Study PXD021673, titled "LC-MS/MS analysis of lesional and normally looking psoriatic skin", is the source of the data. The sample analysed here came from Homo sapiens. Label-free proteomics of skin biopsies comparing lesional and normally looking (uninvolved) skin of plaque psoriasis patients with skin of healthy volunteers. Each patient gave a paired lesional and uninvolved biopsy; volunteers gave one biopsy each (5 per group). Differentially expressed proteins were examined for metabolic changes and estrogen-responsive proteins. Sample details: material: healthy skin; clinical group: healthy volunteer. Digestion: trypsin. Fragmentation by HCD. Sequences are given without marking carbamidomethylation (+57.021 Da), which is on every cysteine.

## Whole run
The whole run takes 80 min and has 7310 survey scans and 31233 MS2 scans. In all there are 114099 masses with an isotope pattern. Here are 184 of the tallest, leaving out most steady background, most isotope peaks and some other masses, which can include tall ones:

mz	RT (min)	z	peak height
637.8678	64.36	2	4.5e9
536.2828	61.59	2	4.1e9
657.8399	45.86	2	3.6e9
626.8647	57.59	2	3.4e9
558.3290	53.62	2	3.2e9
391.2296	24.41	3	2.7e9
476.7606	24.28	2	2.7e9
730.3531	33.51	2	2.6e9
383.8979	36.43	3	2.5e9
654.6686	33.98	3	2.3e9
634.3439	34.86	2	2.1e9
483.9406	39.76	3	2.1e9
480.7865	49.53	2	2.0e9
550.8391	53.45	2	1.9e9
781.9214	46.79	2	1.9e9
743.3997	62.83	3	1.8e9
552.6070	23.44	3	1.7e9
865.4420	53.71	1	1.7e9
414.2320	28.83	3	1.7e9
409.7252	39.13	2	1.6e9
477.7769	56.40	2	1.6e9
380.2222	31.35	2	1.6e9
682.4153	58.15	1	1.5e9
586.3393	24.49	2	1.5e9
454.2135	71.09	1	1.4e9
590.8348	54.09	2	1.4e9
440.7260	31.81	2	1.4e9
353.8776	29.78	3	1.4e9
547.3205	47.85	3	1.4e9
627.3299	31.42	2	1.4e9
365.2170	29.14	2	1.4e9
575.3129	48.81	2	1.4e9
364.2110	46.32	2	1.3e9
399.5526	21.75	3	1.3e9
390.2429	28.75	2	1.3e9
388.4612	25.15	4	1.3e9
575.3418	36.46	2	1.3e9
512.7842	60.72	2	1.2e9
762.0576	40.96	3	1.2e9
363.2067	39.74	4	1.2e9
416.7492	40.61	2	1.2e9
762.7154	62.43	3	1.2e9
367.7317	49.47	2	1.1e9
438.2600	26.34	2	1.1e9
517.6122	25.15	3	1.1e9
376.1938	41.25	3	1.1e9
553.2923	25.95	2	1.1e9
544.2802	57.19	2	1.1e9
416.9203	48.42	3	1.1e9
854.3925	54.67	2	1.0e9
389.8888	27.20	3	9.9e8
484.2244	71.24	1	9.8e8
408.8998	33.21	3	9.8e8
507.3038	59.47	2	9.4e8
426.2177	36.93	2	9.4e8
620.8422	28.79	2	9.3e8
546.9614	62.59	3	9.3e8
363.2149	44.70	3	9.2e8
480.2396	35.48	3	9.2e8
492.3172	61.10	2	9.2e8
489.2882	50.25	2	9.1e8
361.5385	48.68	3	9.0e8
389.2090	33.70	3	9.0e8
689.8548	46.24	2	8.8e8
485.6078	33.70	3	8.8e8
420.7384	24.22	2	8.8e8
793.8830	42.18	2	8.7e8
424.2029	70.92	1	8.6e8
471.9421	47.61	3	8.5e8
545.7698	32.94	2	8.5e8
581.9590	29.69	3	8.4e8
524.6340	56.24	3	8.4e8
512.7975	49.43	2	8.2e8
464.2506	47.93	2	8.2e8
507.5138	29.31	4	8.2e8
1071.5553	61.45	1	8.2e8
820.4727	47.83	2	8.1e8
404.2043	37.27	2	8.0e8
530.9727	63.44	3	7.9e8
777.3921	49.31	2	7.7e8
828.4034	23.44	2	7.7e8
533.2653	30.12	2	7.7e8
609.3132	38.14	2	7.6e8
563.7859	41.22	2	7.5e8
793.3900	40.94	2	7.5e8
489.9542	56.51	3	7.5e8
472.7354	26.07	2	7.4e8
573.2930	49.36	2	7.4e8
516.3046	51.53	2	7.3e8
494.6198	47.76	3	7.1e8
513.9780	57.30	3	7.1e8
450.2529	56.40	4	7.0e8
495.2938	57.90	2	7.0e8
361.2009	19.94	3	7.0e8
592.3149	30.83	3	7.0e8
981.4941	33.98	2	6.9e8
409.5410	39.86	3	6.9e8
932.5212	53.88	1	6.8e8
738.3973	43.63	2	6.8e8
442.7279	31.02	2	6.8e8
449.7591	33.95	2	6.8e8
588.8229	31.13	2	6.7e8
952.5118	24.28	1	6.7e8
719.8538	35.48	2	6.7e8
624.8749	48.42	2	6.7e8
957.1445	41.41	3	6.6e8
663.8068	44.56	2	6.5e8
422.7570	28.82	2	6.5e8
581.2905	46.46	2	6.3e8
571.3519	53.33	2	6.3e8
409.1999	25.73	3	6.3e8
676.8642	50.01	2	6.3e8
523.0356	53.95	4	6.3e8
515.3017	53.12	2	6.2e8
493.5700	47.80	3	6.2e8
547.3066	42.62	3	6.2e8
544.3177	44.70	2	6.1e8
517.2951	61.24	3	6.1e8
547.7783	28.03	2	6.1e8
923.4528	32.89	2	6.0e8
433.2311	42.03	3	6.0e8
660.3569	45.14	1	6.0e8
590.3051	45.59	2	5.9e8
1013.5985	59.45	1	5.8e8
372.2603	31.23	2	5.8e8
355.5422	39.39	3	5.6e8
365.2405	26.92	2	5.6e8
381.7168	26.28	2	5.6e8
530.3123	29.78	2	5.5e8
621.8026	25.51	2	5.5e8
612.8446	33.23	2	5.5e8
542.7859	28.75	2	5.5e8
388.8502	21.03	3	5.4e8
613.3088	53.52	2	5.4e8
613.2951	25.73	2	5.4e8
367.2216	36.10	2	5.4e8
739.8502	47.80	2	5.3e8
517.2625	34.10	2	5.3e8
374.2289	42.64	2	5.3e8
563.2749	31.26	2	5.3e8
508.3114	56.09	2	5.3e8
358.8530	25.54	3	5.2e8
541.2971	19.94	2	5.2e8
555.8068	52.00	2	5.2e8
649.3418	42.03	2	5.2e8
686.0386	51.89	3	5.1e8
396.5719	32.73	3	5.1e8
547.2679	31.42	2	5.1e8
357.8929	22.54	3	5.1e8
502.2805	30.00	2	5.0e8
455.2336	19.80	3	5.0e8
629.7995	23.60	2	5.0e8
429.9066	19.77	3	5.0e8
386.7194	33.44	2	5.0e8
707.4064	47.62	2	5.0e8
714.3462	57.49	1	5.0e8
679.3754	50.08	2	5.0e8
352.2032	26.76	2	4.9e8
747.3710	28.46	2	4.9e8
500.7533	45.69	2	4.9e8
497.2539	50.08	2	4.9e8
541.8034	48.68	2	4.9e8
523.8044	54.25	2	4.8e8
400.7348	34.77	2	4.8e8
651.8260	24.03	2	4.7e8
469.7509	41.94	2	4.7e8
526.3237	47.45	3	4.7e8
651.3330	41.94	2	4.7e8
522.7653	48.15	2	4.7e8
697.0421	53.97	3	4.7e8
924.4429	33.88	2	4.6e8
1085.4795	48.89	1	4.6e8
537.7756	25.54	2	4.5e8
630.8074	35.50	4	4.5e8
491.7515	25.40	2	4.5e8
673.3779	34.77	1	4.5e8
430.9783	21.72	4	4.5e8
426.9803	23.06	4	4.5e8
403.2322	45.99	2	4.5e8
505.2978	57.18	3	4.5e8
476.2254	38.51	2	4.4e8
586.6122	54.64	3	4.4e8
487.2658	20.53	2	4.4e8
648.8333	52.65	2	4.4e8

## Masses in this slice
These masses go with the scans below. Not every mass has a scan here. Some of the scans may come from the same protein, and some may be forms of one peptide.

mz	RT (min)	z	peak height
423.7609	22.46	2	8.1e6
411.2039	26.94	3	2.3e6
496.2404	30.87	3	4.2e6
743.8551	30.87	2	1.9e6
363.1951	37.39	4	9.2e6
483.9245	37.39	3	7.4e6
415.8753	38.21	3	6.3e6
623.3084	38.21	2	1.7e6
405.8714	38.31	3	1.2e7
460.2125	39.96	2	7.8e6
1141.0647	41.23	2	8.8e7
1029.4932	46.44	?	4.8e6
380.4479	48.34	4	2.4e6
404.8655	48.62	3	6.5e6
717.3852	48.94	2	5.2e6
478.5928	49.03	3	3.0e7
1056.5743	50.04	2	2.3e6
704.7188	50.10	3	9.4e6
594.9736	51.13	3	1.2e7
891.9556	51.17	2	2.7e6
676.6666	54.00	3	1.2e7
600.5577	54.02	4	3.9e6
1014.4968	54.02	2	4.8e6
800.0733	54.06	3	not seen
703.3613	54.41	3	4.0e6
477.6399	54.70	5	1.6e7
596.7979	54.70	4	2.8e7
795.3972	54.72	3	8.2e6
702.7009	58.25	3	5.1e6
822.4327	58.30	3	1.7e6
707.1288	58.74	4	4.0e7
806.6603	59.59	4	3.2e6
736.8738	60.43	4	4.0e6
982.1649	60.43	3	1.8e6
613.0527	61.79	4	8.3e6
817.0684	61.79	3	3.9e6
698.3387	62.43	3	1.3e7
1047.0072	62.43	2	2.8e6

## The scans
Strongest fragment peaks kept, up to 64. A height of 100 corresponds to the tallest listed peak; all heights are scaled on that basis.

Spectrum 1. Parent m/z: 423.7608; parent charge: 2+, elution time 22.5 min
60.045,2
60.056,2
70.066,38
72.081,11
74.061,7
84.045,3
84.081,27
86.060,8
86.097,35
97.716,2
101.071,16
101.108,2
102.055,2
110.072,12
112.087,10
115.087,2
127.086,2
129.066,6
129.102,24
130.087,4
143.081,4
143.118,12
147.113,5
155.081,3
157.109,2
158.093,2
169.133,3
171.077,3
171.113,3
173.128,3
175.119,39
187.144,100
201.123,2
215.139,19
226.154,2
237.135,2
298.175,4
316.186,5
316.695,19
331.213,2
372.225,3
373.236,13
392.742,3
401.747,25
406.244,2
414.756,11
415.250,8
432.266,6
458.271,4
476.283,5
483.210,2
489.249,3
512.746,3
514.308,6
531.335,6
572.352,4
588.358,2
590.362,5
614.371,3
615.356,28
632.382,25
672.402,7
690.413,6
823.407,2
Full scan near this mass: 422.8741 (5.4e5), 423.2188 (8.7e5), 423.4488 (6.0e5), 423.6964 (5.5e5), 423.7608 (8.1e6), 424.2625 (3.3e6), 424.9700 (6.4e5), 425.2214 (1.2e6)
What each peak is: 72.081: imm. V, 74.061: a1, 86.097: imm. L/I, 112.087: imm. R-NH3, 157.109: y1-H2O, 158.093: y1-NH3, 173.128: int. TV-CO, 175.119: y1, 187.144: a2, 201.123: int. TV, 215.139: b2, 298.175: b3-H2O, 316.186: b3, 316.695: y5++, 373.236: y6++, 414.756: p-H2O++, 415.250: b4, 432.266: y3, 458.271: int. TVTR, 514.308: y4-NH3, 531.335: y4, 614.371: y5-H2O, 615.356: y5-NH3, 632.382: y5, 672.402: b6
Assignment: TITVTRR
Estimated probability: 99%
Other contenders: none close
Protein: Neuroblast differentiation-associated protein AHNAK (AHNAK, Q09666)

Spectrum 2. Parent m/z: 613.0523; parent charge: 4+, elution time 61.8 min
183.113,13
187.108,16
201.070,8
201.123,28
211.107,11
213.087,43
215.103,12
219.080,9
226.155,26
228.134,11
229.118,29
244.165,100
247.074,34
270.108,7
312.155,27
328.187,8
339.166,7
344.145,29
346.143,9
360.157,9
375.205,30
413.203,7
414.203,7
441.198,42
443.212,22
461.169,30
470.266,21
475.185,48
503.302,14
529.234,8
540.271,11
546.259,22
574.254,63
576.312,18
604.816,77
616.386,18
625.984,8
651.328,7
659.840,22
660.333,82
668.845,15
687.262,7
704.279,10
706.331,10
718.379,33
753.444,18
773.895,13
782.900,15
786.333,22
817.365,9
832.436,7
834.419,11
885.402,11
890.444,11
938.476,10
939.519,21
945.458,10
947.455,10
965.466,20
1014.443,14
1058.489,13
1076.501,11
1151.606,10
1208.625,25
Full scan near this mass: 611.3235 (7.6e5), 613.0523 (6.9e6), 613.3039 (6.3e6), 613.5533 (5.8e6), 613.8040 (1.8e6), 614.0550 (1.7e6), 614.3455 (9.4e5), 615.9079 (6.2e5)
What each peak is: 187.108: int. DV-CO, 201.123: int. DI-CO, 213.087: int. PD, 215.103: int. DV, 219.080: a2, 226.155: y2-H2O, 228.134: int. VQ, 229.118: int. DI, 244.165: y2, 247.074: b2, 270.108: int. GPD, 312.155: int. DVP, 328.187: int. IDV, 344.145: int. DID, 360.157: b3, 375.205: y3, 441.198: int. PDVE, 443.212: int. DIDV, 470.266: y7++, 475.185: b4, 503.302: y4, 546.259: a5, 574.254: b5, 604.816: y10++, 616.386: y5, 625.984: y16+++, 659.840: y11-H2O++, 660.333: y11-NH3++, 668.845: y11++, 718.379: y12++, 753.444: y6, 773.895: y13-H2O++, 782.900: y13++, 786.333: b7, 832.436: y14++, 885.402: b8, 938.476: y16++, 939.519: y7, 1014.443: b9, 1151.606: y9, 1208.625: y10
Assignment: MDIDVPDVEVQGPDWHLKMPK
Estimated probability: 99%
Other contenders: none close
Protein: Neuroblast differentiation-associated protein AHNAK (AHNAK, Q09666)

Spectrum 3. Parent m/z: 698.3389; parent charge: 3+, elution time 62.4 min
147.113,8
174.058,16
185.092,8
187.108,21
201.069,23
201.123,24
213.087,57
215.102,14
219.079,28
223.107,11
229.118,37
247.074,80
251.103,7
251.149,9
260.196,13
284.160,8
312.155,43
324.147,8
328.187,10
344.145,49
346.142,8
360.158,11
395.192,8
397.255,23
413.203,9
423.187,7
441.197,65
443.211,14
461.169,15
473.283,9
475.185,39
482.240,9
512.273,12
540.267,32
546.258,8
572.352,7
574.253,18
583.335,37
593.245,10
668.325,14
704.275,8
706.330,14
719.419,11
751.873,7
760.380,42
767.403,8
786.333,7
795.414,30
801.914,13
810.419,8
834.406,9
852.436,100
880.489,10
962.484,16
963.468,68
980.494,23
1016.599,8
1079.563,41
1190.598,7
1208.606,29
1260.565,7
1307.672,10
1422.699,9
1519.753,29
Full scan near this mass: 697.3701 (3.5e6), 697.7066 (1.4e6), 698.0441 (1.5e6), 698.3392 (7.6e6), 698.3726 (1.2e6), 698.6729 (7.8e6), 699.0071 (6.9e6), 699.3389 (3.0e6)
Against scan 2, the neutral mass is about 356.19 Da lighter. Shared peaks include that scan's b2, b3, b4, b5 and b7. Shifted by that mass: scan 2's y4 to 147.113 (y1 here), y5 to 260.196 (y2 here), y6 to 397.255 (y3 here), y7 to 583.335 (y4 here), y9 to 795.414 (y6 here).
What each peak is: 147.113: y1, 185.092: int. PD-CO, 187.108: int. DV-CO, 201.123: int. DI-CO, 213.087: int. PD, 215.102: int. DV, 219.079: a2, 229.118: int. DI, 247.074: b2, 251.149: int. HL, 260.196: y2, 312.155: int. DVP, 324.147: int. WH, 328.187: int. IDV, 344.145: int. DID, 360.158: b3, 397.255: y3, 441.197: int. PDVE, 443.211: int. DIDV, 475.185: b4, 482.240: y8-NH3++, 540.267: int. PDVEV, 546.258: a5, 574.253: b5, 583.335: y4, 668.325: int. PDVEVQ, 751.873: y13-NH3++, 760.380: y13++, 786.333: b7, 795.414: y6, 852.436: y7, 962.484: y8-H2O, 963.468: y8-NH3, 980.494: y8, 1079.563: y9, 1190.598: y10-H2O, 1208.606: y10, 1307.672: y11, 1422.699: y12, 1519.753: y13
Assignment: MDIDVPDVEVQGPDWHLK
Estimated probability: 99%
Other contenders: none close
Protein: Neuroblast differentiation-associated protein AHNAK (AHNAK, Q09666)

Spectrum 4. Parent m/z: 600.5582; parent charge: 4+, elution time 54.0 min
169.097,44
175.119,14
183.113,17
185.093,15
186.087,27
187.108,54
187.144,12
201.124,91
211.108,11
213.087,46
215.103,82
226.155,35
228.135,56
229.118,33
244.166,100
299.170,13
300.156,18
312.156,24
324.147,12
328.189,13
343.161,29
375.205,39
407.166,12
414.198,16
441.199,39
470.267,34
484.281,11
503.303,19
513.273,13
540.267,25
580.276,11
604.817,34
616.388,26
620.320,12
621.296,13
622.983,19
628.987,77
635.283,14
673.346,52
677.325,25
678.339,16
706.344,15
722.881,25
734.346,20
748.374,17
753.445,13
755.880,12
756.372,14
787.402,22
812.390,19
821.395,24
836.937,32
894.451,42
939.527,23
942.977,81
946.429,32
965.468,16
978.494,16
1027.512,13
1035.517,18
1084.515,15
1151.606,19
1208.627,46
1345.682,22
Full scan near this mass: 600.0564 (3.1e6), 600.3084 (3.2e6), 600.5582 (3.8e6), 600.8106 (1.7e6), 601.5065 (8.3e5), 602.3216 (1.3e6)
What each peak is: 169.097: int. AP, 185.093: int. PD-CO, 186.087: int. NA, 187.108: a2, 201.124: int. DI-CO, 213.087: int. PD, 215.103: b2, 226.155: y2-H2O, 228.135: int. IN, 229.118: int. DI, 244.166: y2, 299.170: int. INA, 312.156: int. PDV, 324.147: int. WH, 328.189: b3, 343.161: int. DIN, 375.205: y3, 407.166: int. HGPD, 414.198: int. DINA, 441.199: int. PDVE, 470.267: y7++, 503.303: y4, 513.273: b5, 540.267: int. PDVEV, 604.817: y10++, 616.388: y5, 628.987: y16+++, 673.346: y11++, 677.325: int. PDVEVH, 722.881: y12++, 753.445: y6, 787.402: y13++, 836.937: y14++, 894.451: y15++, 939.527: y7, 942.977: y16++, 978.494: y17++, 1035.517: y18++, 1151.606: y9, 1208.627: y10, 1345.682: y11
Assignment: VDINAPDVEVHGPDWHLKMPK as its M+2 isotope
Estimated probability: 99%
Other contenders: none close
Protein: Neuroblast differentiation-associated protein AHNAK (AHNAK, Q09666)

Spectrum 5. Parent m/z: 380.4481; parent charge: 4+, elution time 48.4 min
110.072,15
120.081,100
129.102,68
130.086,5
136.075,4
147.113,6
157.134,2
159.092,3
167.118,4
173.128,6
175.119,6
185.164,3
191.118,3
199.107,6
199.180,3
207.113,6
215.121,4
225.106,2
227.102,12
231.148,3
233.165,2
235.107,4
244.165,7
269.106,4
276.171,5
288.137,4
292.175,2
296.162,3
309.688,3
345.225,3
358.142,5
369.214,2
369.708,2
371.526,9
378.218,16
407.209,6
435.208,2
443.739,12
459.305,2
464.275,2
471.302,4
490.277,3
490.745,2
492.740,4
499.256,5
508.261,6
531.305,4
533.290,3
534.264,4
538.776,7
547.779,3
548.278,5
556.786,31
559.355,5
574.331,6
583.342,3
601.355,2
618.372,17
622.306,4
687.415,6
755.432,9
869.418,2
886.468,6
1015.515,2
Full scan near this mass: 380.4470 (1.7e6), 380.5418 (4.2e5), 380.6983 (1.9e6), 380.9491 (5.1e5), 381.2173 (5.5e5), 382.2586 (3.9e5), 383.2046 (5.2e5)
What each peak is: 110.072: imm. H, 120.081: imm. F, 129.102: y1-H2O, 130.086: y1-NH3, 147.113: y1, 199.107: int. PE-CO, 227.102: int. PE, 244.165: y2, 269.106: int. MH, 276.171: b2, 296.162: y7+++, 309.688: y5++, 358.142: int. MPE, 369.708: y6-NH3++, 371.526: y9+++, 378.218: y6++, 407.209: b3, 443.739: y7++, 471.302: y4, 499.256: y8-H2O++, 508.261: y8++, 547.779: y9-H2O++, 548.278: y9-NH3++, 556.786: y9++, 618.372: y5, 622.306: y10++, 755.432: y6, 886.468: y7, 1015.515: y8
Assignment: FKMPEMHFRAPK
Estimated probability: 99%
Other contenders: none close
Protein: Neuroblast differentiation-associated protein AHNAK (AHNAK, Q09666)

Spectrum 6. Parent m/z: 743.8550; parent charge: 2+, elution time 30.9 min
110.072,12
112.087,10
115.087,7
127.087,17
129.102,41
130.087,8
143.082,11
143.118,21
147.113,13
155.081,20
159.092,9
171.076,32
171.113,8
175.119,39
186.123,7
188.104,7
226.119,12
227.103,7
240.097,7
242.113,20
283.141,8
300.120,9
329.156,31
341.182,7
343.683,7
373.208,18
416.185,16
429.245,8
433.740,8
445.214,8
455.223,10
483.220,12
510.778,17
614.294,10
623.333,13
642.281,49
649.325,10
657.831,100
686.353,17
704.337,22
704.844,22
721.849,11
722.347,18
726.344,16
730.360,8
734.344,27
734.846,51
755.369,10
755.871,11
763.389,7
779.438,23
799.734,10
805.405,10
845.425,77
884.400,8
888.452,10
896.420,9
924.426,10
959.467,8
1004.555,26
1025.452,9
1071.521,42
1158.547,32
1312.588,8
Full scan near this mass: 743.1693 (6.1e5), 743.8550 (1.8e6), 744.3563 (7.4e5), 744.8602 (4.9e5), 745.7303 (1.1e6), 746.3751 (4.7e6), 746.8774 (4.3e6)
What each peak is: 112.087: imm. R-NH3, 127.087: int. PG-CO, 155.081: int. PG, 159.092: imm. W, 175.119: y1, 227.103: int. PE, 283.141: int. PGQ, 329.156: b3, 416.185: b4, 445.214: y3-NH3, 642.281: b6, 649.325: y11-NH3++, 657.831: y11++, 730.360: y6-H2O, 734.846: p-H2O++, 845.425: y7, 896.420: a9, 924.426: b9, 1025.452: b10, 1071.521: y9, 1158.547: y10, 1312.588: b12
Assignment: GDRSPEPGQTWTR
Estimated probability: 99%
Other contenders: none close
Protein: Neuroblast differentiation-associated protein AHNAK (AHNAK, Q09666)

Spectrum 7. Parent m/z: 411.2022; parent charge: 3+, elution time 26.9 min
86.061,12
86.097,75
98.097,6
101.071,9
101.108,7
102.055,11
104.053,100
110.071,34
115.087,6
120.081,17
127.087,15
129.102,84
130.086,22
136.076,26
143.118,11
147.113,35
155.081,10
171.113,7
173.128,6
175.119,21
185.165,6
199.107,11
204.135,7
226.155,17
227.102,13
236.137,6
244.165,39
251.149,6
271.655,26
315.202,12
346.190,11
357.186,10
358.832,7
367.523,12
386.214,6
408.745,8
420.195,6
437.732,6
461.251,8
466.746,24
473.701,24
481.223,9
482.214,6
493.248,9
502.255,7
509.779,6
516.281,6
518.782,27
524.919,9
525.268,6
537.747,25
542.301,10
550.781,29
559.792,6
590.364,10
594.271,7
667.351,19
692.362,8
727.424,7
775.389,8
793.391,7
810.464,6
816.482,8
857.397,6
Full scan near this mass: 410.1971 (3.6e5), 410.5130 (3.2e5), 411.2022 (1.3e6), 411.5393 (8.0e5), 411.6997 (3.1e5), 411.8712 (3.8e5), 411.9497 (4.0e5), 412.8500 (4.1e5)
What each peak is: 101.108: imm. K, 102.055: imm. E, 104.053: imm. M, 110.071: imm. H, 120.081: imm. F, 129.102: y1-H2O, 130.086: y1-NH3, 147.113: y1, 226.155: y2-H2O, 244.165: y2, 315.202: y3, 367.523: y9+++, 437.732: y7++, 493.248: y8-H2O++, 502.255: y8++, 518.782: y9-CH4SO++, 550.781: y9++, 590.364: y5, 727.424: y6, 810.464: y7-CH4SO
Assignment: MPEM[+15.9949]HFKAPK
Estimated probability: 99%
Other contenders: none close
Protein: Neuroblast differentiation-associated protein AHNAK (AHNAK, Q09666)

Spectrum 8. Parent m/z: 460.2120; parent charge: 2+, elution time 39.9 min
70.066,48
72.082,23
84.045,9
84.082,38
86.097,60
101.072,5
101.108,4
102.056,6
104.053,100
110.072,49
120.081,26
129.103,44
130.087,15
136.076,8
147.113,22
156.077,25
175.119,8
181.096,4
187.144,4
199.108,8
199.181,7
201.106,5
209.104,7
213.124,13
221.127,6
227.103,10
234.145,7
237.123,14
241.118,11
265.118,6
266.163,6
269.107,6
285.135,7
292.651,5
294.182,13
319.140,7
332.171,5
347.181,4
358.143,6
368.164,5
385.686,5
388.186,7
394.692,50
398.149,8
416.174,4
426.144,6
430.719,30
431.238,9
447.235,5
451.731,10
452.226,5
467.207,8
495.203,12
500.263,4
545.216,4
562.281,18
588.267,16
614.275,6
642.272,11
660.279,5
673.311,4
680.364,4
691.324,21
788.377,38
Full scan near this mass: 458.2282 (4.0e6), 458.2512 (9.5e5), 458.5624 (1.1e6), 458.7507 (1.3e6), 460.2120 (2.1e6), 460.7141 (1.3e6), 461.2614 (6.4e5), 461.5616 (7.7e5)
What each peak is: 70.066: imm. P, 84.045: imm. E-H2O, 84.082: imm. K-NH3, 101.108: imm. K, 102.056: imm. E, 104.053: imm. M, 110.072: imm. H, 120.081: imm. F, 129.103: y1-H2O, 130.087: y1-NH3, 147.113: y1, 199.108: int. PE-CO, 201.106: a2, 227.103: int. PE, 269.107: int. MH, 285.135: int. HF, 294.182: y2, 358.143: b3, 385.686: y6-H2O++, 394.692: y6++, 398.149: int. EMH, 416.174: int. MHF, 431.238: y3, 495.203: int. PEMH, 545.216: int. EMHF, 562.281: y4, 642.272: int. PEMHF, 673.311: y5-H2O, 691.324: y5, 788.377: y6
Assignment: MPEMHFK
Estimated probability: 99%
Other contenders: none close
Protein: Neuroblast differentiation-associated protein AHNAK (AHNAK, Q09666)

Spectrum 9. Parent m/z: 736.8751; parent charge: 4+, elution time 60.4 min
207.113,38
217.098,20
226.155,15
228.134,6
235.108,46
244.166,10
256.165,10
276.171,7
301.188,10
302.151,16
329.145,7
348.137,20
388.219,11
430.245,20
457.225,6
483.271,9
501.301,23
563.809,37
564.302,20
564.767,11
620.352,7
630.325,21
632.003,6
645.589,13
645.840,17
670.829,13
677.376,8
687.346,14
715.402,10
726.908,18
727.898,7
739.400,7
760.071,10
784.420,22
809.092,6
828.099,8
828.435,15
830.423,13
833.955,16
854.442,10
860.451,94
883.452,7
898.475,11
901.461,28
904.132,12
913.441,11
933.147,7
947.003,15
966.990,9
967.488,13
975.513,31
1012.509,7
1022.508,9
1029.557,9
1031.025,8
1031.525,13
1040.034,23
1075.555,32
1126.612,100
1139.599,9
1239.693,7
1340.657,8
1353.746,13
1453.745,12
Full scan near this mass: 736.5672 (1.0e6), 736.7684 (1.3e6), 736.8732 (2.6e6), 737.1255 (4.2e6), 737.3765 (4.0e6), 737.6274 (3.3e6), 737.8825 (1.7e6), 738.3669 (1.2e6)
What each peak is: 207.113: a2, 217.098: b2-H2O, 226.155: y2-H2O, 228.134: int. NL, 235.108: b2, 244.166: y2, 276.171: int. FK, 301.188: y3, 302.151: int. PGF, 329.145: int. DVN, 348.137: b3-H2O, 388.219: y4, 430.245: int. PGFK, 501.301: y5, 563.809: y11++, 620.352: y12++, 630.325: int. PGFKAE, 645.589: y25++++, 645.840: y25++++ isotope, 677.376: y13++, 715.402: y7, 726.908: y14++, 760.071: y22+++, 784.420: y15++, 809.092: y23+++, 828.099: y24+++, 828.435: y24+++ isotope, 830.423: y8, 833.955: y16++, 860.451: y25+++, 883.452: y9-H2O, 898.475: y17++, 901.461: y9, 904.132: y26+++, 933.147: y27+++, 947.003: y18++, 966.990: y19-NH3++, 967.488: y19-NH3++ isotope, 975.513: y19++, 1022.508: b19++, 1029.557: y10, 1031.025: y20-H2O++, 1031.525: y20-NH3++, 1040.034: y20++, 1075.555: y21++, 1126.612: y11, 1139.599: y22++, 1239.693: y12, 1353.746: y13
Assignment: FSMPGFKAEGPEVDVNLPKADVDISGPK
Estimated probability: 99%
Other contenders: none close
Protein: Neuroblast differentiation-associated protein AHNAK (AHNAK, Q09666)

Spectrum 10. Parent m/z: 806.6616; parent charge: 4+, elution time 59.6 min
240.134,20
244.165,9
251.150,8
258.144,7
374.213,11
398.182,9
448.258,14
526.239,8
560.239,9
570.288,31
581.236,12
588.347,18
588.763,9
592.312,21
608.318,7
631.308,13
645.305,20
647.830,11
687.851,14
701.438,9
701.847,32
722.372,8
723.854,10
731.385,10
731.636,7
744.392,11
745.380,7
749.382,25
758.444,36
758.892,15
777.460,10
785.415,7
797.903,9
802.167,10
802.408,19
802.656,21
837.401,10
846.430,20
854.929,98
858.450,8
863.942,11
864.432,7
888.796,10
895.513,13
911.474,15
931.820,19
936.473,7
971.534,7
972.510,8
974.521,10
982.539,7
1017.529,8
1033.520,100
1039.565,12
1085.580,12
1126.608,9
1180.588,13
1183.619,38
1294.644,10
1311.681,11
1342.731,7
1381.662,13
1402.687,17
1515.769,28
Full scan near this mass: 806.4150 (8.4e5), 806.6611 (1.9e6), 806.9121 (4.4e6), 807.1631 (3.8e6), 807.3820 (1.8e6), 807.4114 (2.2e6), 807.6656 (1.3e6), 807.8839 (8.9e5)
What each peak is: 240.134: int. EK-H2O, 258.144: int. EK, 374.213: y3, 398.182: int. PNW, 448.258: y8++, 526.239: int. PNWQ, 560.239: b4, 570.288: y16+++, 588.347: y5, 588.763: b9++, 592.312: y12++, 645.305: b10++, 647.830: y13-NH3++, 701.438: y6, 701.847: b11++, 749.382: y14++, 758.444: y7, 797.903: b13-H2O++, 802.167: p-H2O++++, 802.408: p-NH3++++, 802.656: p-NH3++++ isotope, 854.929: y16++, 863.942: b14++, 888.796: y24+++, 895.513: y8, 911.474: y17++, 931.820: y25+++, 974.521: y26+++, 982.539: y9, 1017.529: y27+++, 1039.565: y10, 1126.608: y11, 1183.619: y12, 1294.644: y13-NH3, 1311.681: y13, 1402.687: b11, 1515.769: b12
Assignment: [+42.0106]-MEKEETTRELLLPNWQGSGSHGLTIAQR
Estimated probability: 99%
Other contenders: none close
Protein: Neuroblast differentiation-associated protein AHNAK (AHNAK, Q09666)
Probable second peptide in the scan: MTSNFPVDLSDYPK (2+, m/z 807.38): 244.165: y2, 581.236: b5, 722.372: y6, 837.401: y7, 936.473: y8, 1033.520: y9, 1180.588: y10, 1381.662: y12

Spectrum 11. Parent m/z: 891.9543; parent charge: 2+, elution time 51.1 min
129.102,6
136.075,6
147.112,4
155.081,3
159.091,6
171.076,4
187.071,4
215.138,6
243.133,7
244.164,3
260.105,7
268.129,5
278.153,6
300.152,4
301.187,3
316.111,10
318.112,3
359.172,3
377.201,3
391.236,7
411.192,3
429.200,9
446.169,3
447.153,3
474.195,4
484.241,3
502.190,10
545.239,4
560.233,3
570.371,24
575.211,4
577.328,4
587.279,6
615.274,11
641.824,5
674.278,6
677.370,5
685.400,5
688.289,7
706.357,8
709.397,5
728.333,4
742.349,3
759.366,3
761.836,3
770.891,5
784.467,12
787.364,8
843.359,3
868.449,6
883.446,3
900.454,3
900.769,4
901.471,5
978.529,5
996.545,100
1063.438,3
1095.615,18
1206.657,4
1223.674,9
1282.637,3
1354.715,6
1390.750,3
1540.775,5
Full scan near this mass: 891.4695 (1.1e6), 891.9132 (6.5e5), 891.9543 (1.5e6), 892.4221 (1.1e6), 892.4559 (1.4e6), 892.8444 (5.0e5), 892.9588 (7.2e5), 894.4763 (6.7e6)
What each peak is: 129.102: y1-H2O, 147.112: y1, 155.081: int. GP, 187.071: int. EG, 215.138: a2, 243.133: b2, 244.164: y2, 260.105: int. MQ, 300.152: b3, 301.187: y3, 316.111: int. EGE, 318.112: int. GEM, 359.172: int. MQV, 411.192: b4-H2O, 429.200: b4, 446.169: int. GEMQ, 447.153: int. EGEM, 560.233: b5, 570.371: y5, 685.400: y6, 688.289: b6, 759.366: a7, 770.891: y14++, 784.467: y7, 787.364: b7, 883.446: p-NH3++, 978.529: y9-H2O, 996.545: y9, 1095.615: y10, 1206.657: y11-NH3, 1223.674: y11, 1354.715: y12, 1540.775: y14
Assignment: IEGEMQVPDVDIRGPK
Estimated probability: 99%
Other contenders: none close
Protein: Neuroblast differentiation-associated protein AHNAK (AHNAK, Q09666)

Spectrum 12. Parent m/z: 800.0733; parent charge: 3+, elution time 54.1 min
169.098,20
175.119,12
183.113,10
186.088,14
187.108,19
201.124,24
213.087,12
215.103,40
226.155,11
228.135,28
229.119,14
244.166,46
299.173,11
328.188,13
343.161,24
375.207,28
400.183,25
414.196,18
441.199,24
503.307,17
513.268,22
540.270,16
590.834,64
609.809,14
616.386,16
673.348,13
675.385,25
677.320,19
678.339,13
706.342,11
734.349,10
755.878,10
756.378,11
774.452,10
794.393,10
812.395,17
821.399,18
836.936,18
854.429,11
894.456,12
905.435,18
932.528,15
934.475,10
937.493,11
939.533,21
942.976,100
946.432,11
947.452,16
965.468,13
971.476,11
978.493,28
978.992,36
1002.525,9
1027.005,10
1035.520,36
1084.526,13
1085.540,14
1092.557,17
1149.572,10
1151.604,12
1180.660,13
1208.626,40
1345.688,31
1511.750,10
What each peak is: 169.098: int. AP, 186.088: int. NA, 187.108: a2, 201.124: int. DI-CO, 213.087: int. PD, 215.103: b2, 226.155: y2-H2O, 228.135: int. IN, 229.119: int. DI, 244.166: y2, 299.173: int. INA, 328.188: b3, 343.161: int. DIN, 375.207: y3, 414.196: int. DINA, 441.199: int. PDVE, 503.307: y4, 513.268: b5, 540.270: int. PDVEV, 616.386: y5, 673.348: y11++, 836.936: y14++, 894.456: y15++, 939.533: y7, 942.976: y16++, 978.493: y17++, 978.992: y17++ isotope, 1027.005: y18-NH3++, 1035.520: y18++, 1149.572: y20++, 1151.604: y9, 1208.626: y10, 1345.688: y11
Assignment: VDINAPDVEVHGPDWHLKMPK as its M+1 isotope
Estimated probability: 99%
Other contenders: none close
Protein: Neuroblast differentiation-associated protein AHNAK (AHNAK, Q09666)

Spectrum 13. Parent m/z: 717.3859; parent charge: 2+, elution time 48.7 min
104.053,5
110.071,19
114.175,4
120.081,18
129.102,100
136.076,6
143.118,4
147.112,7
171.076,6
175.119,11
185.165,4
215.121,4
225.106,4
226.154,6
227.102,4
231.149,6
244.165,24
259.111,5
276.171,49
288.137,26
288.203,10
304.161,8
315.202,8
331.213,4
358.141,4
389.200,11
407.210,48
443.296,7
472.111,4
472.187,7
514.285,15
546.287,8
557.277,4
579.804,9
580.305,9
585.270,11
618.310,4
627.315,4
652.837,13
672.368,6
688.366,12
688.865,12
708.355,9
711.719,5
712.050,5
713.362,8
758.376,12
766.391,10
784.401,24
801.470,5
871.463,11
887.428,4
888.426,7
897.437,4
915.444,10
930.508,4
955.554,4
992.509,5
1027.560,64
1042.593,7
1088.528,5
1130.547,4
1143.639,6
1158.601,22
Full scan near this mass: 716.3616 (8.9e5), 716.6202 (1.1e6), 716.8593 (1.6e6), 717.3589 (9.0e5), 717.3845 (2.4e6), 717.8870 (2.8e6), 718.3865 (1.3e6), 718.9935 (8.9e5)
What each peak is: 104.053: imm. M, 120.081: imm. F, 129.102: y1-H2O, 147.112: y1, 226.154: y2-H2O, 244.165: y2, 276.171: b2, 315.202: y3, 358.141: int. MPE, 389.200: b3-H2O, 407.210: b3, 443.296: y4, 472.187: int. PEMN, 514.285: y9++, 579.804: y10++, 580.305: y10++ isotope, 585.270: int. PEMNI, 713.362: int. PEMNIK, 801.470: y7, 930.508: y8, 1027.560: y9, 1158.601: y10
Assignment: FKMPEMNIKAPK
Estimated probability: 99%
Other contenders: none close
Protein: Neuroblast differentiation-associated protein AHNAK (AHNAK, Q09666)

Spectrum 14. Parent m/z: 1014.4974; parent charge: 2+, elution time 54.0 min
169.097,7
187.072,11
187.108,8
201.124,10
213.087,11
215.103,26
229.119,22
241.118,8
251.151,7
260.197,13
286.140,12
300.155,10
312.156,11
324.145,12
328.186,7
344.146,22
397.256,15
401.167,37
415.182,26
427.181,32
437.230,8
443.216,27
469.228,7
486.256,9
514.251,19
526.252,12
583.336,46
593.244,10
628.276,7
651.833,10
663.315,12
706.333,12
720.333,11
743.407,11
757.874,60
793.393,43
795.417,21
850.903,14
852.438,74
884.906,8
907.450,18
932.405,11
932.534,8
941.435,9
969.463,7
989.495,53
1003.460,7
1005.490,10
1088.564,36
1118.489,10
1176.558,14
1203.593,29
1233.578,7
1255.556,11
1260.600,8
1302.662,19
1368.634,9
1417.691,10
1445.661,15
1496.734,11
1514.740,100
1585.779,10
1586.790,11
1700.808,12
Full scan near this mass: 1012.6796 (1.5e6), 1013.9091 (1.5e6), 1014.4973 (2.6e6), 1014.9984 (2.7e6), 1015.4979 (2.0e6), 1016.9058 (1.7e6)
What each peak is: 169.097: int. AP, 187.072: int. DA, 187.108: a2, 201.124: int. DI-CO, 213.087: int. PD, 215.103: b2, 229.119: int. DI, 251.151: int. HL, 260.197: y2, 300.155: int. IDA, 312.156: int. PDV, 324.145: int. WH, 328.186: b3, 344.146: int. DID, 397.256: y3, 415.182: int. DIDA, 427.181: int. PDVD, 437.230: int. WHL, 443.216: b4, 486.256: a5, 514.251: b5, 526.252: int. PDVDV, 583.336: y4, 651.833: y11++, 663.315: int. PDVDVH, 757.874: y13++, 793.393: y14++, 795.417: y6, 850.903: y15++, 852.438: y7, 884.906: b16++, 907.450: y16++, 941.435: b17++, 989.495: y8, 1005.490: p-H2O++, 1088.564: y9, 1176.558: b11, 1203.593: y10, 1233.578: b12, 1302.662: y11, 1417.691: y12, 1445.661: b14, 1496.734: y13-H2O, 1514.740: y13, 1585.779: y14, 1586.790: y14 isotope, 1700.808: y15
Assignment: VDIDAPDVDVHGPDWHLK
Estimated probability: 99%
Other contenders: none close
Protein: Neuroblast differentiation-associated protein AHNAK (AHNAK, Q09666)

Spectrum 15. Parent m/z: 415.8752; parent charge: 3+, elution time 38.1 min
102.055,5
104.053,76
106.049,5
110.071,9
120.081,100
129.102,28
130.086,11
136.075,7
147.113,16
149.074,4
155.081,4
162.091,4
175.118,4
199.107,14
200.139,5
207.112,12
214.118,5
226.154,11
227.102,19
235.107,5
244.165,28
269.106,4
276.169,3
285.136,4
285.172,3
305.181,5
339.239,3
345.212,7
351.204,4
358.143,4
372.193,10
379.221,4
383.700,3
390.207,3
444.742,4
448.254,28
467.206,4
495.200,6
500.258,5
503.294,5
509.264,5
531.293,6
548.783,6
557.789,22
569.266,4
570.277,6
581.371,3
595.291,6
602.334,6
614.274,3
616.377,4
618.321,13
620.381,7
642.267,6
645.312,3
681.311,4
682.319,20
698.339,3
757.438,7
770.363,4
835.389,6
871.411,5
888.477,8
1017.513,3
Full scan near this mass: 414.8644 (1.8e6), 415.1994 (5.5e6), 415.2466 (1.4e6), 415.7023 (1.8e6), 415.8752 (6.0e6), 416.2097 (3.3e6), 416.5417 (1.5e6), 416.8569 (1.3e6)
Relative to scan 8, the neutral mass is about 326.19 Da heavier. The peaks in common include scan 8's b3 and y1. Moved by the same mass, divided by the ion's charge: scan 8's y2 to 620.381 (y5 here), y3 to 757.438 (y6 here), y4 to 888.477 (y7 here), y5 to 1017.513 (y8 here), y6++ to 557.789 (y9++ here).
What each peak is: 102.055: imm. E, 104.053: imm. M, 110.071: imm. H, 120.081: imm. F, 129.102: y1-H2O, 130.086: y1-NH3, 147.113: y1, 199.107: int. TP, 226.154: y2-H2O, 227.102: int. PE, 244.165: y2, 269.106: int. MH, 276.169: int. FK, 285.136: int. HF, 345.212: y3, 358.143: b3, 372.193: y9+++, 379.221: y6++, 444.742: y7++, 495.200: int. PEMH, 500.258: y8-H2O++, 509.264: y8++, 548.783: y9-H2O++, 557.789: y9++, 620.381: y5, 642.267: int. PEMHF, 757.438: y6, 770.363: int. PEMHFK, 888.477: y7, 1017.513: y8
Assignment: MPEMHFKTPK
Estimated probability: 99%
Other contenders: none close
Protein: Neuroblast differentiation-associated protein AHNAK (AHNAK, Q09666)

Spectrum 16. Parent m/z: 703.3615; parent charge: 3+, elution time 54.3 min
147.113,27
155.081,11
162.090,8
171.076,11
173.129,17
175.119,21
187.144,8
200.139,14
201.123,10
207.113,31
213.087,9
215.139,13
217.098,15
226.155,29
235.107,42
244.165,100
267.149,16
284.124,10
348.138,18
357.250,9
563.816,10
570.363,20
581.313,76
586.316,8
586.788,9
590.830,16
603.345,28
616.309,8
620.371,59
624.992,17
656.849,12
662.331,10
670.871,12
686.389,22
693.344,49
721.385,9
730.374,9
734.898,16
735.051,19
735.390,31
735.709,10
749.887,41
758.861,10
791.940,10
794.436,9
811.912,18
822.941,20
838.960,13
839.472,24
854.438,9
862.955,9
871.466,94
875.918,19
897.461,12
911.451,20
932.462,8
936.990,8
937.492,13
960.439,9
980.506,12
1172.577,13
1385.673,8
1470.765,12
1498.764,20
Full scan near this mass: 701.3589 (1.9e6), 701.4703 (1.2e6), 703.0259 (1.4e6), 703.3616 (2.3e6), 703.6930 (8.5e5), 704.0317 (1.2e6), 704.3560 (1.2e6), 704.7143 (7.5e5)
What each peak is: 147.113: y1, 207.113: a2, 217.098: b2-H2O, 226.155: y2-H2O, 235.107: b2, 244.165: y2, 348.138: b3-H2O, 357.250: y3, 563.816: y10++, 570.363: y5, 581.313: y16+++, 616.309: int. PGFKGE, 624.992: y17+++, 656.849: y12++, 794.436: y14++, 822.941: y15++, 862.955: y16-NH3++, 871.466: y16++, 875.918: b16++, 932.462: b17++, 936.990: y17++, 937.492: y17++ isotope, 980.506: y18++
Assignment: FSMPGFKGEGREVDVNLPK as its M+1 isotope
Estimated probability: 99%
Other contenders: none close
Protein: Neuroblast differentiation-associated protein AHNAK (AHNAK, Q09666)

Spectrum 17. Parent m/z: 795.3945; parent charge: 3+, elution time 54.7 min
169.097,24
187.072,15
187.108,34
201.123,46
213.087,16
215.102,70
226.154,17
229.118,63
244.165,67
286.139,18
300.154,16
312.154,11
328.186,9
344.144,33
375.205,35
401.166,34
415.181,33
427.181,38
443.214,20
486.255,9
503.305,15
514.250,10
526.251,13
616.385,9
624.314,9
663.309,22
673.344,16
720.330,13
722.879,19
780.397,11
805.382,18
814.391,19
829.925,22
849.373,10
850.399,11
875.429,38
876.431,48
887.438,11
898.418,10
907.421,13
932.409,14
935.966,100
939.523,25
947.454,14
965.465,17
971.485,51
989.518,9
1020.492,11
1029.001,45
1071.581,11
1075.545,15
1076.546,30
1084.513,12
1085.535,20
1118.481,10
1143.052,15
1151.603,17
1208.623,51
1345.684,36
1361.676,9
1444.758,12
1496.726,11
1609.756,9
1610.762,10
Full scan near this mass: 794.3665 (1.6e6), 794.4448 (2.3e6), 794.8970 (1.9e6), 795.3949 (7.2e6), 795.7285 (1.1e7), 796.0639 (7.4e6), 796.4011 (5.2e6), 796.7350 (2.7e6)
Compared with scan 14, the neutral mass is about 356.18 Da heavier. Recurring here: that scan's b2, b3, b4 and b5. Moved by the same mass: that scan's y2 to 616.385 (y5 here), y4 to 939.523 (y7 here), y6 to 1151.603 (y9 here), y7 to 1208.623 (y10 here), y8 to 1345.684 (y11 here).
What each peak is: 169.097: int. AP, 187.072: int. DA, 187.108: a2, 201.123: int. DI-CO, 213.087: int. PD, 215.102: b2, 226.154: y2-H2O, 229.118: int. DI, 244.165: y2, 300.154: int. IDA, 312.154: int. PDV, 328.186: b3, 344.144: int. DID, 375.205: y3, 415.181: int. DIDA, 427.181: int. PDVD, 443.214: b4, 486.255: a5, 503.305: y4, 514.250: b5, 526.251: int. PDVDV, 616.385: y5, 663.309: int. PDVDVH, 673.344: y11++, 722.879: y12++, 780.397: y13++, 829.925: y14++, 887.438: y15++, 935.966: y16++, 939.523: y7, 971.485: y17++, 1020.492: y18-NH3++, 1029.001: y18++, 1085.535: y19++, 1143.052: y20++, 1151.603: y9, 1208.623: y10, 1345.684: y11, 1444.758: y12
Assignment: VDIDAPDVDVHGPDWHLKMPK
Estimated probability: 99%
Other contenders: none close
Protein: Neuroblast differentiation-associated protein AHNAK (AHNAK, Q09666)

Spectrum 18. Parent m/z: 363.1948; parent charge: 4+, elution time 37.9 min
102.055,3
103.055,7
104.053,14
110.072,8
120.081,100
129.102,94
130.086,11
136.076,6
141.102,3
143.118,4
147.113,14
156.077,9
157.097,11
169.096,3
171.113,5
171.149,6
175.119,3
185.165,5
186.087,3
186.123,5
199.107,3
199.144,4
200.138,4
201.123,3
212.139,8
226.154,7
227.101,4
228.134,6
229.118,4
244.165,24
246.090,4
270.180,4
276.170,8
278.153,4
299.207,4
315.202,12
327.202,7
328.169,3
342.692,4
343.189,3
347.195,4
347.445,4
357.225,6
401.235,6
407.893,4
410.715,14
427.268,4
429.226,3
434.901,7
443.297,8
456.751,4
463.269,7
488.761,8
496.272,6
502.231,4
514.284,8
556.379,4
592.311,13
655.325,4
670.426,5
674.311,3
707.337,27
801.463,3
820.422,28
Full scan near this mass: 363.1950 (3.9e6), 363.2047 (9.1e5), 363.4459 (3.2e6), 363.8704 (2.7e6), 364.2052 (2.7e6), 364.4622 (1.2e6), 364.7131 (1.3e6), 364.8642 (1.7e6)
Against scan 13, the neutral mass is about 15.99 Da heavier. The peaks in common include scan 13's b2, y1, y2, y3, y4, y7 and y9++.
What each peak is: 102.055: imm. E, 104.053: imm. M, 120.081: imm. F, 129.102: y1-H2O, 130.086: y1-NH3, 147.113: y1, 226.154: y2-H2O, 244.165: y2, 270.180: y5-NH3++, 276.170: b2, 315.202: y3, 327.202: y6-NH3++, 343.189: y9+++, 347.195: p-CH4SO++++, 347.445: p-CH4SO++++ isotope, 401.235: y7++, 427.268: int. NIKA, 434.901: y11+++, 443.297: y4, 456.751: y8-H2O++, 502.231: int. KM[+15.9949]PE, 514.284: y9++, 556.379: y5, 670.426: y6, 801.463: y7
Assignment: FKM[+15.9949]PEMNIKAPK
Estimated probability: 99%
Other contenders: none close
Protein: Neuroblast differentiation-associated protein AHNAK (AHNAK, Q09666)
Probable second peptide in the scan: IGVLDEGKMK (3+, m/z 363.87): 171.113: b2, 278.153: y2, 463.269: y4, 592.311: y5, 707.337: y6, 820.422: y7

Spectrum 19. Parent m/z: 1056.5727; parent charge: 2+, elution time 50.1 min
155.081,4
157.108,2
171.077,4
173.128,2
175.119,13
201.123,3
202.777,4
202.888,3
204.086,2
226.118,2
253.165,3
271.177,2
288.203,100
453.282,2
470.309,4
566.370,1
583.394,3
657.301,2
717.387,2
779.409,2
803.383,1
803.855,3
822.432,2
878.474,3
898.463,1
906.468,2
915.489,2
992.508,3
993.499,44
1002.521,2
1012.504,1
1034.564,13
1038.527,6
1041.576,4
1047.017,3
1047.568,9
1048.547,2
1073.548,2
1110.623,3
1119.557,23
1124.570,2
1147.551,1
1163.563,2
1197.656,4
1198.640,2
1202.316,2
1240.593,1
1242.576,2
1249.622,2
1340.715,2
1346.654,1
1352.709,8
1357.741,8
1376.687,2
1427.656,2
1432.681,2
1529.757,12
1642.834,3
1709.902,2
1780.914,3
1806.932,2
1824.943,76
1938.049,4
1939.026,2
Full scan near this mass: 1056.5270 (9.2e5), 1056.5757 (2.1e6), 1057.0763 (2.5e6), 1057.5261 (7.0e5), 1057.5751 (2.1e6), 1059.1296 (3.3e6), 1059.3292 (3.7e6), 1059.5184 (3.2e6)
What each peak is: 157.108: y1-H2O, 173.128: a2, 175.119: y1, 201.123: b2, 271.177: y2-NH3, 288.203: y2, 453.282: b4-NH3, 470.309: b4, 566.370: b5-NH3, 583.394: b5, 717.387: y7, 898.463: y9-NH3, 915.489: y9, 1002.521: y10, 1047.568: p-H2O++, 1073.548: y11, 1110.623: b12, 1197.656: b13, 1529.757: y17, 1642.834: y18, 1709.902: b19, 1780.914: y19-H2O, 1806.932: b20-H2O, 1824.943: b20, 1938.049: b21
Assignment: TVIRLPSGSGAASPTGSAVDIR
Estimated probability: 99%
Other contenders: none close
Protein: Neuroblast differentiation-associated protein AHNAK (AHNAK, Q09666)

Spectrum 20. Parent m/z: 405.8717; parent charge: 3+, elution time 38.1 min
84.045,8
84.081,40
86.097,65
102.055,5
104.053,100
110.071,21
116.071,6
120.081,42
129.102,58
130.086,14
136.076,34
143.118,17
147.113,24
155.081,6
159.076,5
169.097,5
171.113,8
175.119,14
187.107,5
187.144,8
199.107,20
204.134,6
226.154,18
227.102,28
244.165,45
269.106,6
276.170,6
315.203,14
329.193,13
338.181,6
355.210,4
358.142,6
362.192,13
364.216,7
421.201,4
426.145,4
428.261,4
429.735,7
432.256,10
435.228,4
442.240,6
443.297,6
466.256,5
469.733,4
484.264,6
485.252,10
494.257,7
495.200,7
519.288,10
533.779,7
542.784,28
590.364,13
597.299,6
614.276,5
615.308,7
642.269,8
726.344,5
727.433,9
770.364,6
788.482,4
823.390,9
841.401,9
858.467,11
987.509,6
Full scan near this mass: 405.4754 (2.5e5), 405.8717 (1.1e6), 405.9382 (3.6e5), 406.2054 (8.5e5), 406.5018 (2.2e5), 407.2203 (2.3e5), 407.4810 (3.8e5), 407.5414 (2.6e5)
Compared with scan 7, the neutral mass is about 15.99 Da lighter. Shared peaks include scan 7's y1, y2, y3 and y5. Shifted by that mass, divided by the ion's charge: scan 7's y7++ to 429.735, y8++ to 494.257, y9++ to 542.784, y9+++ to 362.192.
What each peak is: 84.045: imm. E-H2O, 84.081: imm. K-NH3, 102.055: imm. E, 104.053: imm. M, 110.071: imm. H, 120.081: imm. F, 129.102: y1-H2O, 130.086: y1-NH3, 147.113: y1, 169.097: int. AP, 199.107: int. PE-CO, 226.154: y2-H2O, 227.102: int. PE, 244.165: y2, 269.106: int. MH, 276.170: int. FK, 315.203: y3, 358.142: b3, 362.192: y9+++, 364.216: y6++, 429.735: y7++, 443.297: y4, 484.264: int. HFKA, 485.252: y8-H2O++, 494.257: y8++, 495.200: int. PEMH, 533.779: y9-H2O++, 542.784: y9++, 590.364: y5, 642.269: int. PEMHF, 770.364: int. PEMHFK, 858.467: y7, 987.509: y8
Assignment: MPEMHFKAPK
Estimated probability: 99%
Other contenders: none close
Protein: Neuroblast differentiation-associated protein AHNAK (AHNAK, Q09666)

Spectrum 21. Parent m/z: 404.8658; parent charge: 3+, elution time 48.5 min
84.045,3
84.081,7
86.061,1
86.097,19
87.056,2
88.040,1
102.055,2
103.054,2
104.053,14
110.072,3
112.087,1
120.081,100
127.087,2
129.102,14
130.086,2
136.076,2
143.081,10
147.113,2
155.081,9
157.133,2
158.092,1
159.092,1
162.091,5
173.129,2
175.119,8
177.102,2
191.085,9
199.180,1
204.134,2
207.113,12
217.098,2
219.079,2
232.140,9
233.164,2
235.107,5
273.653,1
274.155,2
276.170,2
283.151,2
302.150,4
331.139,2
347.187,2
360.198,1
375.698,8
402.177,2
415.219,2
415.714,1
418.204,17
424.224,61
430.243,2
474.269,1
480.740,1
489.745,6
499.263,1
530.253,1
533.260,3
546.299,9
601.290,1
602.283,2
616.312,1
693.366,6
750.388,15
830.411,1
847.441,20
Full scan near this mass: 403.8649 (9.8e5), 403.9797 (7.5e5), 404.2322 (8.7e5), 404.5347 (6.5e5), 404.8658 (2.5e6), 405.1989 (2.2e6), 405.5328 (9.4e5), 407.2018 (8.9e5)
What each peak is: 84.045: imm. E-H2O, 84.081: imm. K-NH3, 102.055: imm. E, 104.053: imm. M, 112.087: imm. R-NH3, 120.081: imm. F, 127.087: int. PG-CO, 155.081: int. PG, 158.092: y1-NH3, 175.119: y1, 191.085: int. SM-CO, 207.113: a2, 217.098: b2-H2O, 219.079: int. SM, 232.140: y2, 235.107: b2, 273.653: y5++, 276.170: int. FK, 283.151: y8+++, 302.150: int. PGF, 347.187: y6++, 375.698: y7++, 415.219: y8-H2O++, 415.714: y8-NH3++, 418.204: y4, 424.224: y8++, 430.243: int. PGFK, 480.740: y9-H2O++, 489.745: y9++, 533.260: y10++, 546.299: y5, 616.312: int. PGFKGE, 693.366: y6, 750.388: y7, 830.411: y8-NH3, 847.441: y8
Assignment: FSMPGFKGEGR
Estimated probability: 99%
Other contenders: none close
Protein: Neuroblast differentiation-associated protein AHNAK (AHNAK, Q09666)

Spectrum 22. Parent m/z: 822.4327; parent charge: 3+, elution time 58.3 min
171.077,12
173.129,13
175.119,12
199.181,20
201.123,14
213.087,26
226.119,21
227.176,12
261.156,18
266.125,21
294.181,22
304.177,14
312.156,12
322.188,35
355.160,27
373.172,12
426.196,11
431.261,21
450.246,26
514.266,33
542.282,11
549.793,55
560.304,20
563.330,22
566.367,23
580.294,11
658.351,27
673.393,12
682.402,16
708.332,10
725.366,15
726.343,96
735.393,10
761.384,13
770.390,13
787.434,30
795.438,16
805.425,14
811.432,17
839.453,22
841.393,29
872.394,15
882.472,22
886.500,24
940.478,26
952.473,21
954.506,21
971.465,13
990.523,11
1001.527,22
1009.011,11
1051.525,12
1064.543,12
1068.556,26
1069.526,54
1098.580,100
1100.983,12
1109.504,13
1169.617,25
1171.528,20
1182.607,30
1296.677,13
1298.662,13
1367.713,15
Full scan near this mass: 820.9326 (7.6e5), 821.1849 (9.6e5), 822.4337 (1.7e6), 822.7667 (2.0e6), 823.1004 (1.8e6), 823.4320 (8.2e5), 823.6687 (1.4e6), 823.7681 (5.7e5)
What each peak is: 261.156: y3, 312.156: int. PDV, 355.160: b4-H2O, 373.172: b4, 426.196: int. PDVN, 431.261: y5, 549.793: y11++, 560.304: y6, 673.393: y7, 787.434: y8, 886.500: y9, 990.523: y20++, 1001.527: y10, 1009.011: b20-H2O++, 1098.580: y11, 1169.617: y12, 1296.677: b13, 1298.662: y13, 1367.713: b14
Assignment: GDISISGPKVNVEAPDVNLEGLGGK
Estimated probability: 99%
Other contenders: none close
Protein: Neuroblast differentiation-associated protein AHNAK (AHNAK, Q09666)

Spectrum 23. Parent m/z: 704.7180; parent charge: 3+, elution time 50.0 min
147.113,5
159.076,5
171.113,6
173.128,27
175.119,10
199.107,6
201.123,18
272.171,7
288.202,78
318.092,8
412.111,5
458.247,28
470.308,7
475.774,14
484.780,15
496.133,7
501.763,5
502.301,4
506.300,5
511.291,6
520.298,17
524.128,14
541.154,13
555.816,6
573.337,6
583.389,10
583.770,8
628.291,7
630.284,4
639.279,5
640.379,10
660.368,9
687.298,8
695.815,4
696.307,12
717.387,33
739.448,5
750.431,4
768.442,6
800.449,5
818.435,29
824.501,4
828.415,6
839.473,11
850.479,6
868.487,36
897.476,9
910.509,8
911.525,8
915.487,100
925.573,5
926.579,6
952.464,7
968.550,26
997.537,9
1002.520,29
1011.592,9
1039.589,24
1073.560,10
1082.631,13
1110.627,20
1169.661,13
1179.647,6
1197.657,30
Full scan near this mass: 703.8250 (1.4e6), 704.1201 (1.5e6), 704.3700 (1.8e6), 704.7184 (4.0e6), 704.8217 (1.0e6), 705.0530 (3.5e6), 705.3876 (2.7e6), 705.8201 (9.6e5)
The same neutral mass as scan 19, in a different charge state and at about the same time. The peaks in common include scan 19's b12, b13, y1, y2, y7, y9, y10 and y11.
What each peak is: 159.076: int. AS, 171.113: int. AV, 173.128: a2, 175.119: y1, 199.107: int. PT, 201.123: b2, 288.202: y2, 458.247: y9++, 470.308: b4, 475.774: b10-H2O++, 484.780: b10++, 501.763: y10++, 502.301: y4, 511.291: b11-H2O++, 520.298: b11++, 555.816: b12++, 573.337: y5, 583.389: b5, 660.368: y6, 717.387: y7, 818.435: y8, 824.501: b8, 897.476: y9-H2O, 911.525: b9, 915.487: y9, 968.550: b10, 997.537: y21-NH3++, 1002.520: y10, 1011.592: a11, 1039.589: b11, 1073.560: y11, 1082.631: a12, 1110.627: b12, 1169.661: a13, 1179.647: b13-H2O, 1197.657: b13
Assignment: TVIRLPSGSGAASPTGSAVDIR
Estimated probability: 99%
Other contenders: none close
Protein: Neuroblast differentiation-associated protein AHNAK (AHNAK, Q09666)

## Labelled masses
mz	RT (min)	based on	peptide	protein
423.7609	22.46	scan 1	TITVTRR	AHNAK
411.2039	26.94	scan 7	MPEM[+15.9949]HFKAPK	AHNAK
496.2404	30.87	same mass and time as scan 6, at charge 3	GDRSPEPGQTWTR	AHNAK
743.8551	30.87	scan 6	GDRSPEPGQTWTR	AHNAK
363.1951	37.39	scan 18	FKM[+15.9949]PEMNIKAPK	AHNAK
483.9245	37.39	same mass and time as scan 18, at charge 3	FKM[+15.9949]PEMNIKAPK	AHNAK
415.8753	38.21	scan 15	MPEMHFKTPK	AHNAK
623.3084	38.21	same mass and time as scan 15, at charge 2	MPEMHFKTPK	AHNAK
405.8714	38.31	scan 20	MPEMHFKAPK	AHNAK
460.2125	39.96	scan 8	MPEMHFK	AHNAK
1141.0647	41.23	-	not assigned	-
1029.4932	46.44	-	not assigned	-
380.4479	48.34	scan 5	FKMPEMHFRAPK	AHNAK
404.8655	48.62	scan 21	FSMPGFKGEGR	AHNAK
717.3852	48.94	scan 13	FKMPEMNIKAPK	AHNAK
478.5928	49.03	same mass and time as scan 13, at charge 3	FKMPEMNIKAPK	AHNAK
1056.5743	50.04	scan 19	TVIRLPSGSGAASPTGSAVDIR	AHNAK
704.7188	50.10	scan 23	TVIRLPSGSGAASPTGSAVDIR	AHNAK
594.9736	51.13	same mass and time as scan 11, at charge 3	IEGEMQVPDVDIRGPK	AHNAK
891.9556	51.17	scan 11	IEGEMQVPDVDIRGPK	AHNAK
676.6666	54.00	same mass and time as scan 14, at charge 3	VDIDAPDVDVHGPDWHLK	AHNAK
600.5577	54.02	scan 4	VDINAPDVEVHGPDWHLKMPK as its M+2 isotope	AHNAK
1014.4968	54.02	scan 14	VDIDAPDVDVHGPDWHLK	AHNAK
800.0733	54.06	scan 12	VDINAPDVEVHGPDWHLKMPK as its M+1 isotope	AHNAK
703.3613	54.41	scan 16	FSMPGFKGEGREVDVNLPK as its M+1 isotope	AHNAK
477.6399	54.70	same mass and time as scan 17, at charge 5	VDIDAPDVDVHGPDWHLKMPK	AHNAK
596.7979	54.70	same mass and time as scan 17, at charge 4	VDIDAPDVDVHGPDWHLKMPK	AHNAK
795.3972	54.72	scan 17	VDIDAPDVDVHGPDWHLKMPK	AHNAK
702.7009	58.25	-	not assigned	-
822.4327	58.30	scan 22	GDISISGPKVNVEAPDVNLEGLGGK	AHNAK
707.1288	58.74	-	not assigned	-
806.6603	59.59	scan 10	[+42.0106]-MEKEETTRELLLPNWQGSGSHGLTIAQR	AHNAK
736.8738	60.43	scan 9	FSMPGFKAEGPEVDVNLPKADVDISGPK	AHNAK
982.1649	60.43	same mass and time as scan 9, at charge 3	FSMPGFKAEGPEVDVNLPKADVDISGPK	AHNAK
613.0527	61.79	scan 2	MDIDVPDVEVQGPDWHLKMPK	AHNAK
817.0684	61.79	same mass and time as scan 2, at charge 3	MDIDVPDVEVQGPDWHLKMPK	AHNAK
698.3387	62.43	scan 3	MDIDVPDVEVQGPDWHLK	AHNAK
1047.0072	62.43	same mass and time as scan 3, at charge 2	MDIDVPDVEVQGPDWHLK	AHNAK

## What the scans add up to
- Scans 1, 2, 3, 4, 5, 6, 7, 8, 9, 10, 11, 12, 13, 14, 15, 16, 17, 18, 19, 20, 21, 22 and 23: 19 peptides of Neuroblast differentiation-associated protein AHNAK (AHNAK, Q09666). These scans cover residues 1-28, 90-102, 150-156, 204-225, 655-679, 731-751, 859-879, 885-912, 934-945, 1055-1066, 1092-1107, 1185-1194, 1262-1280, 1313-1322 and 1492-1512 of its 5890 residues.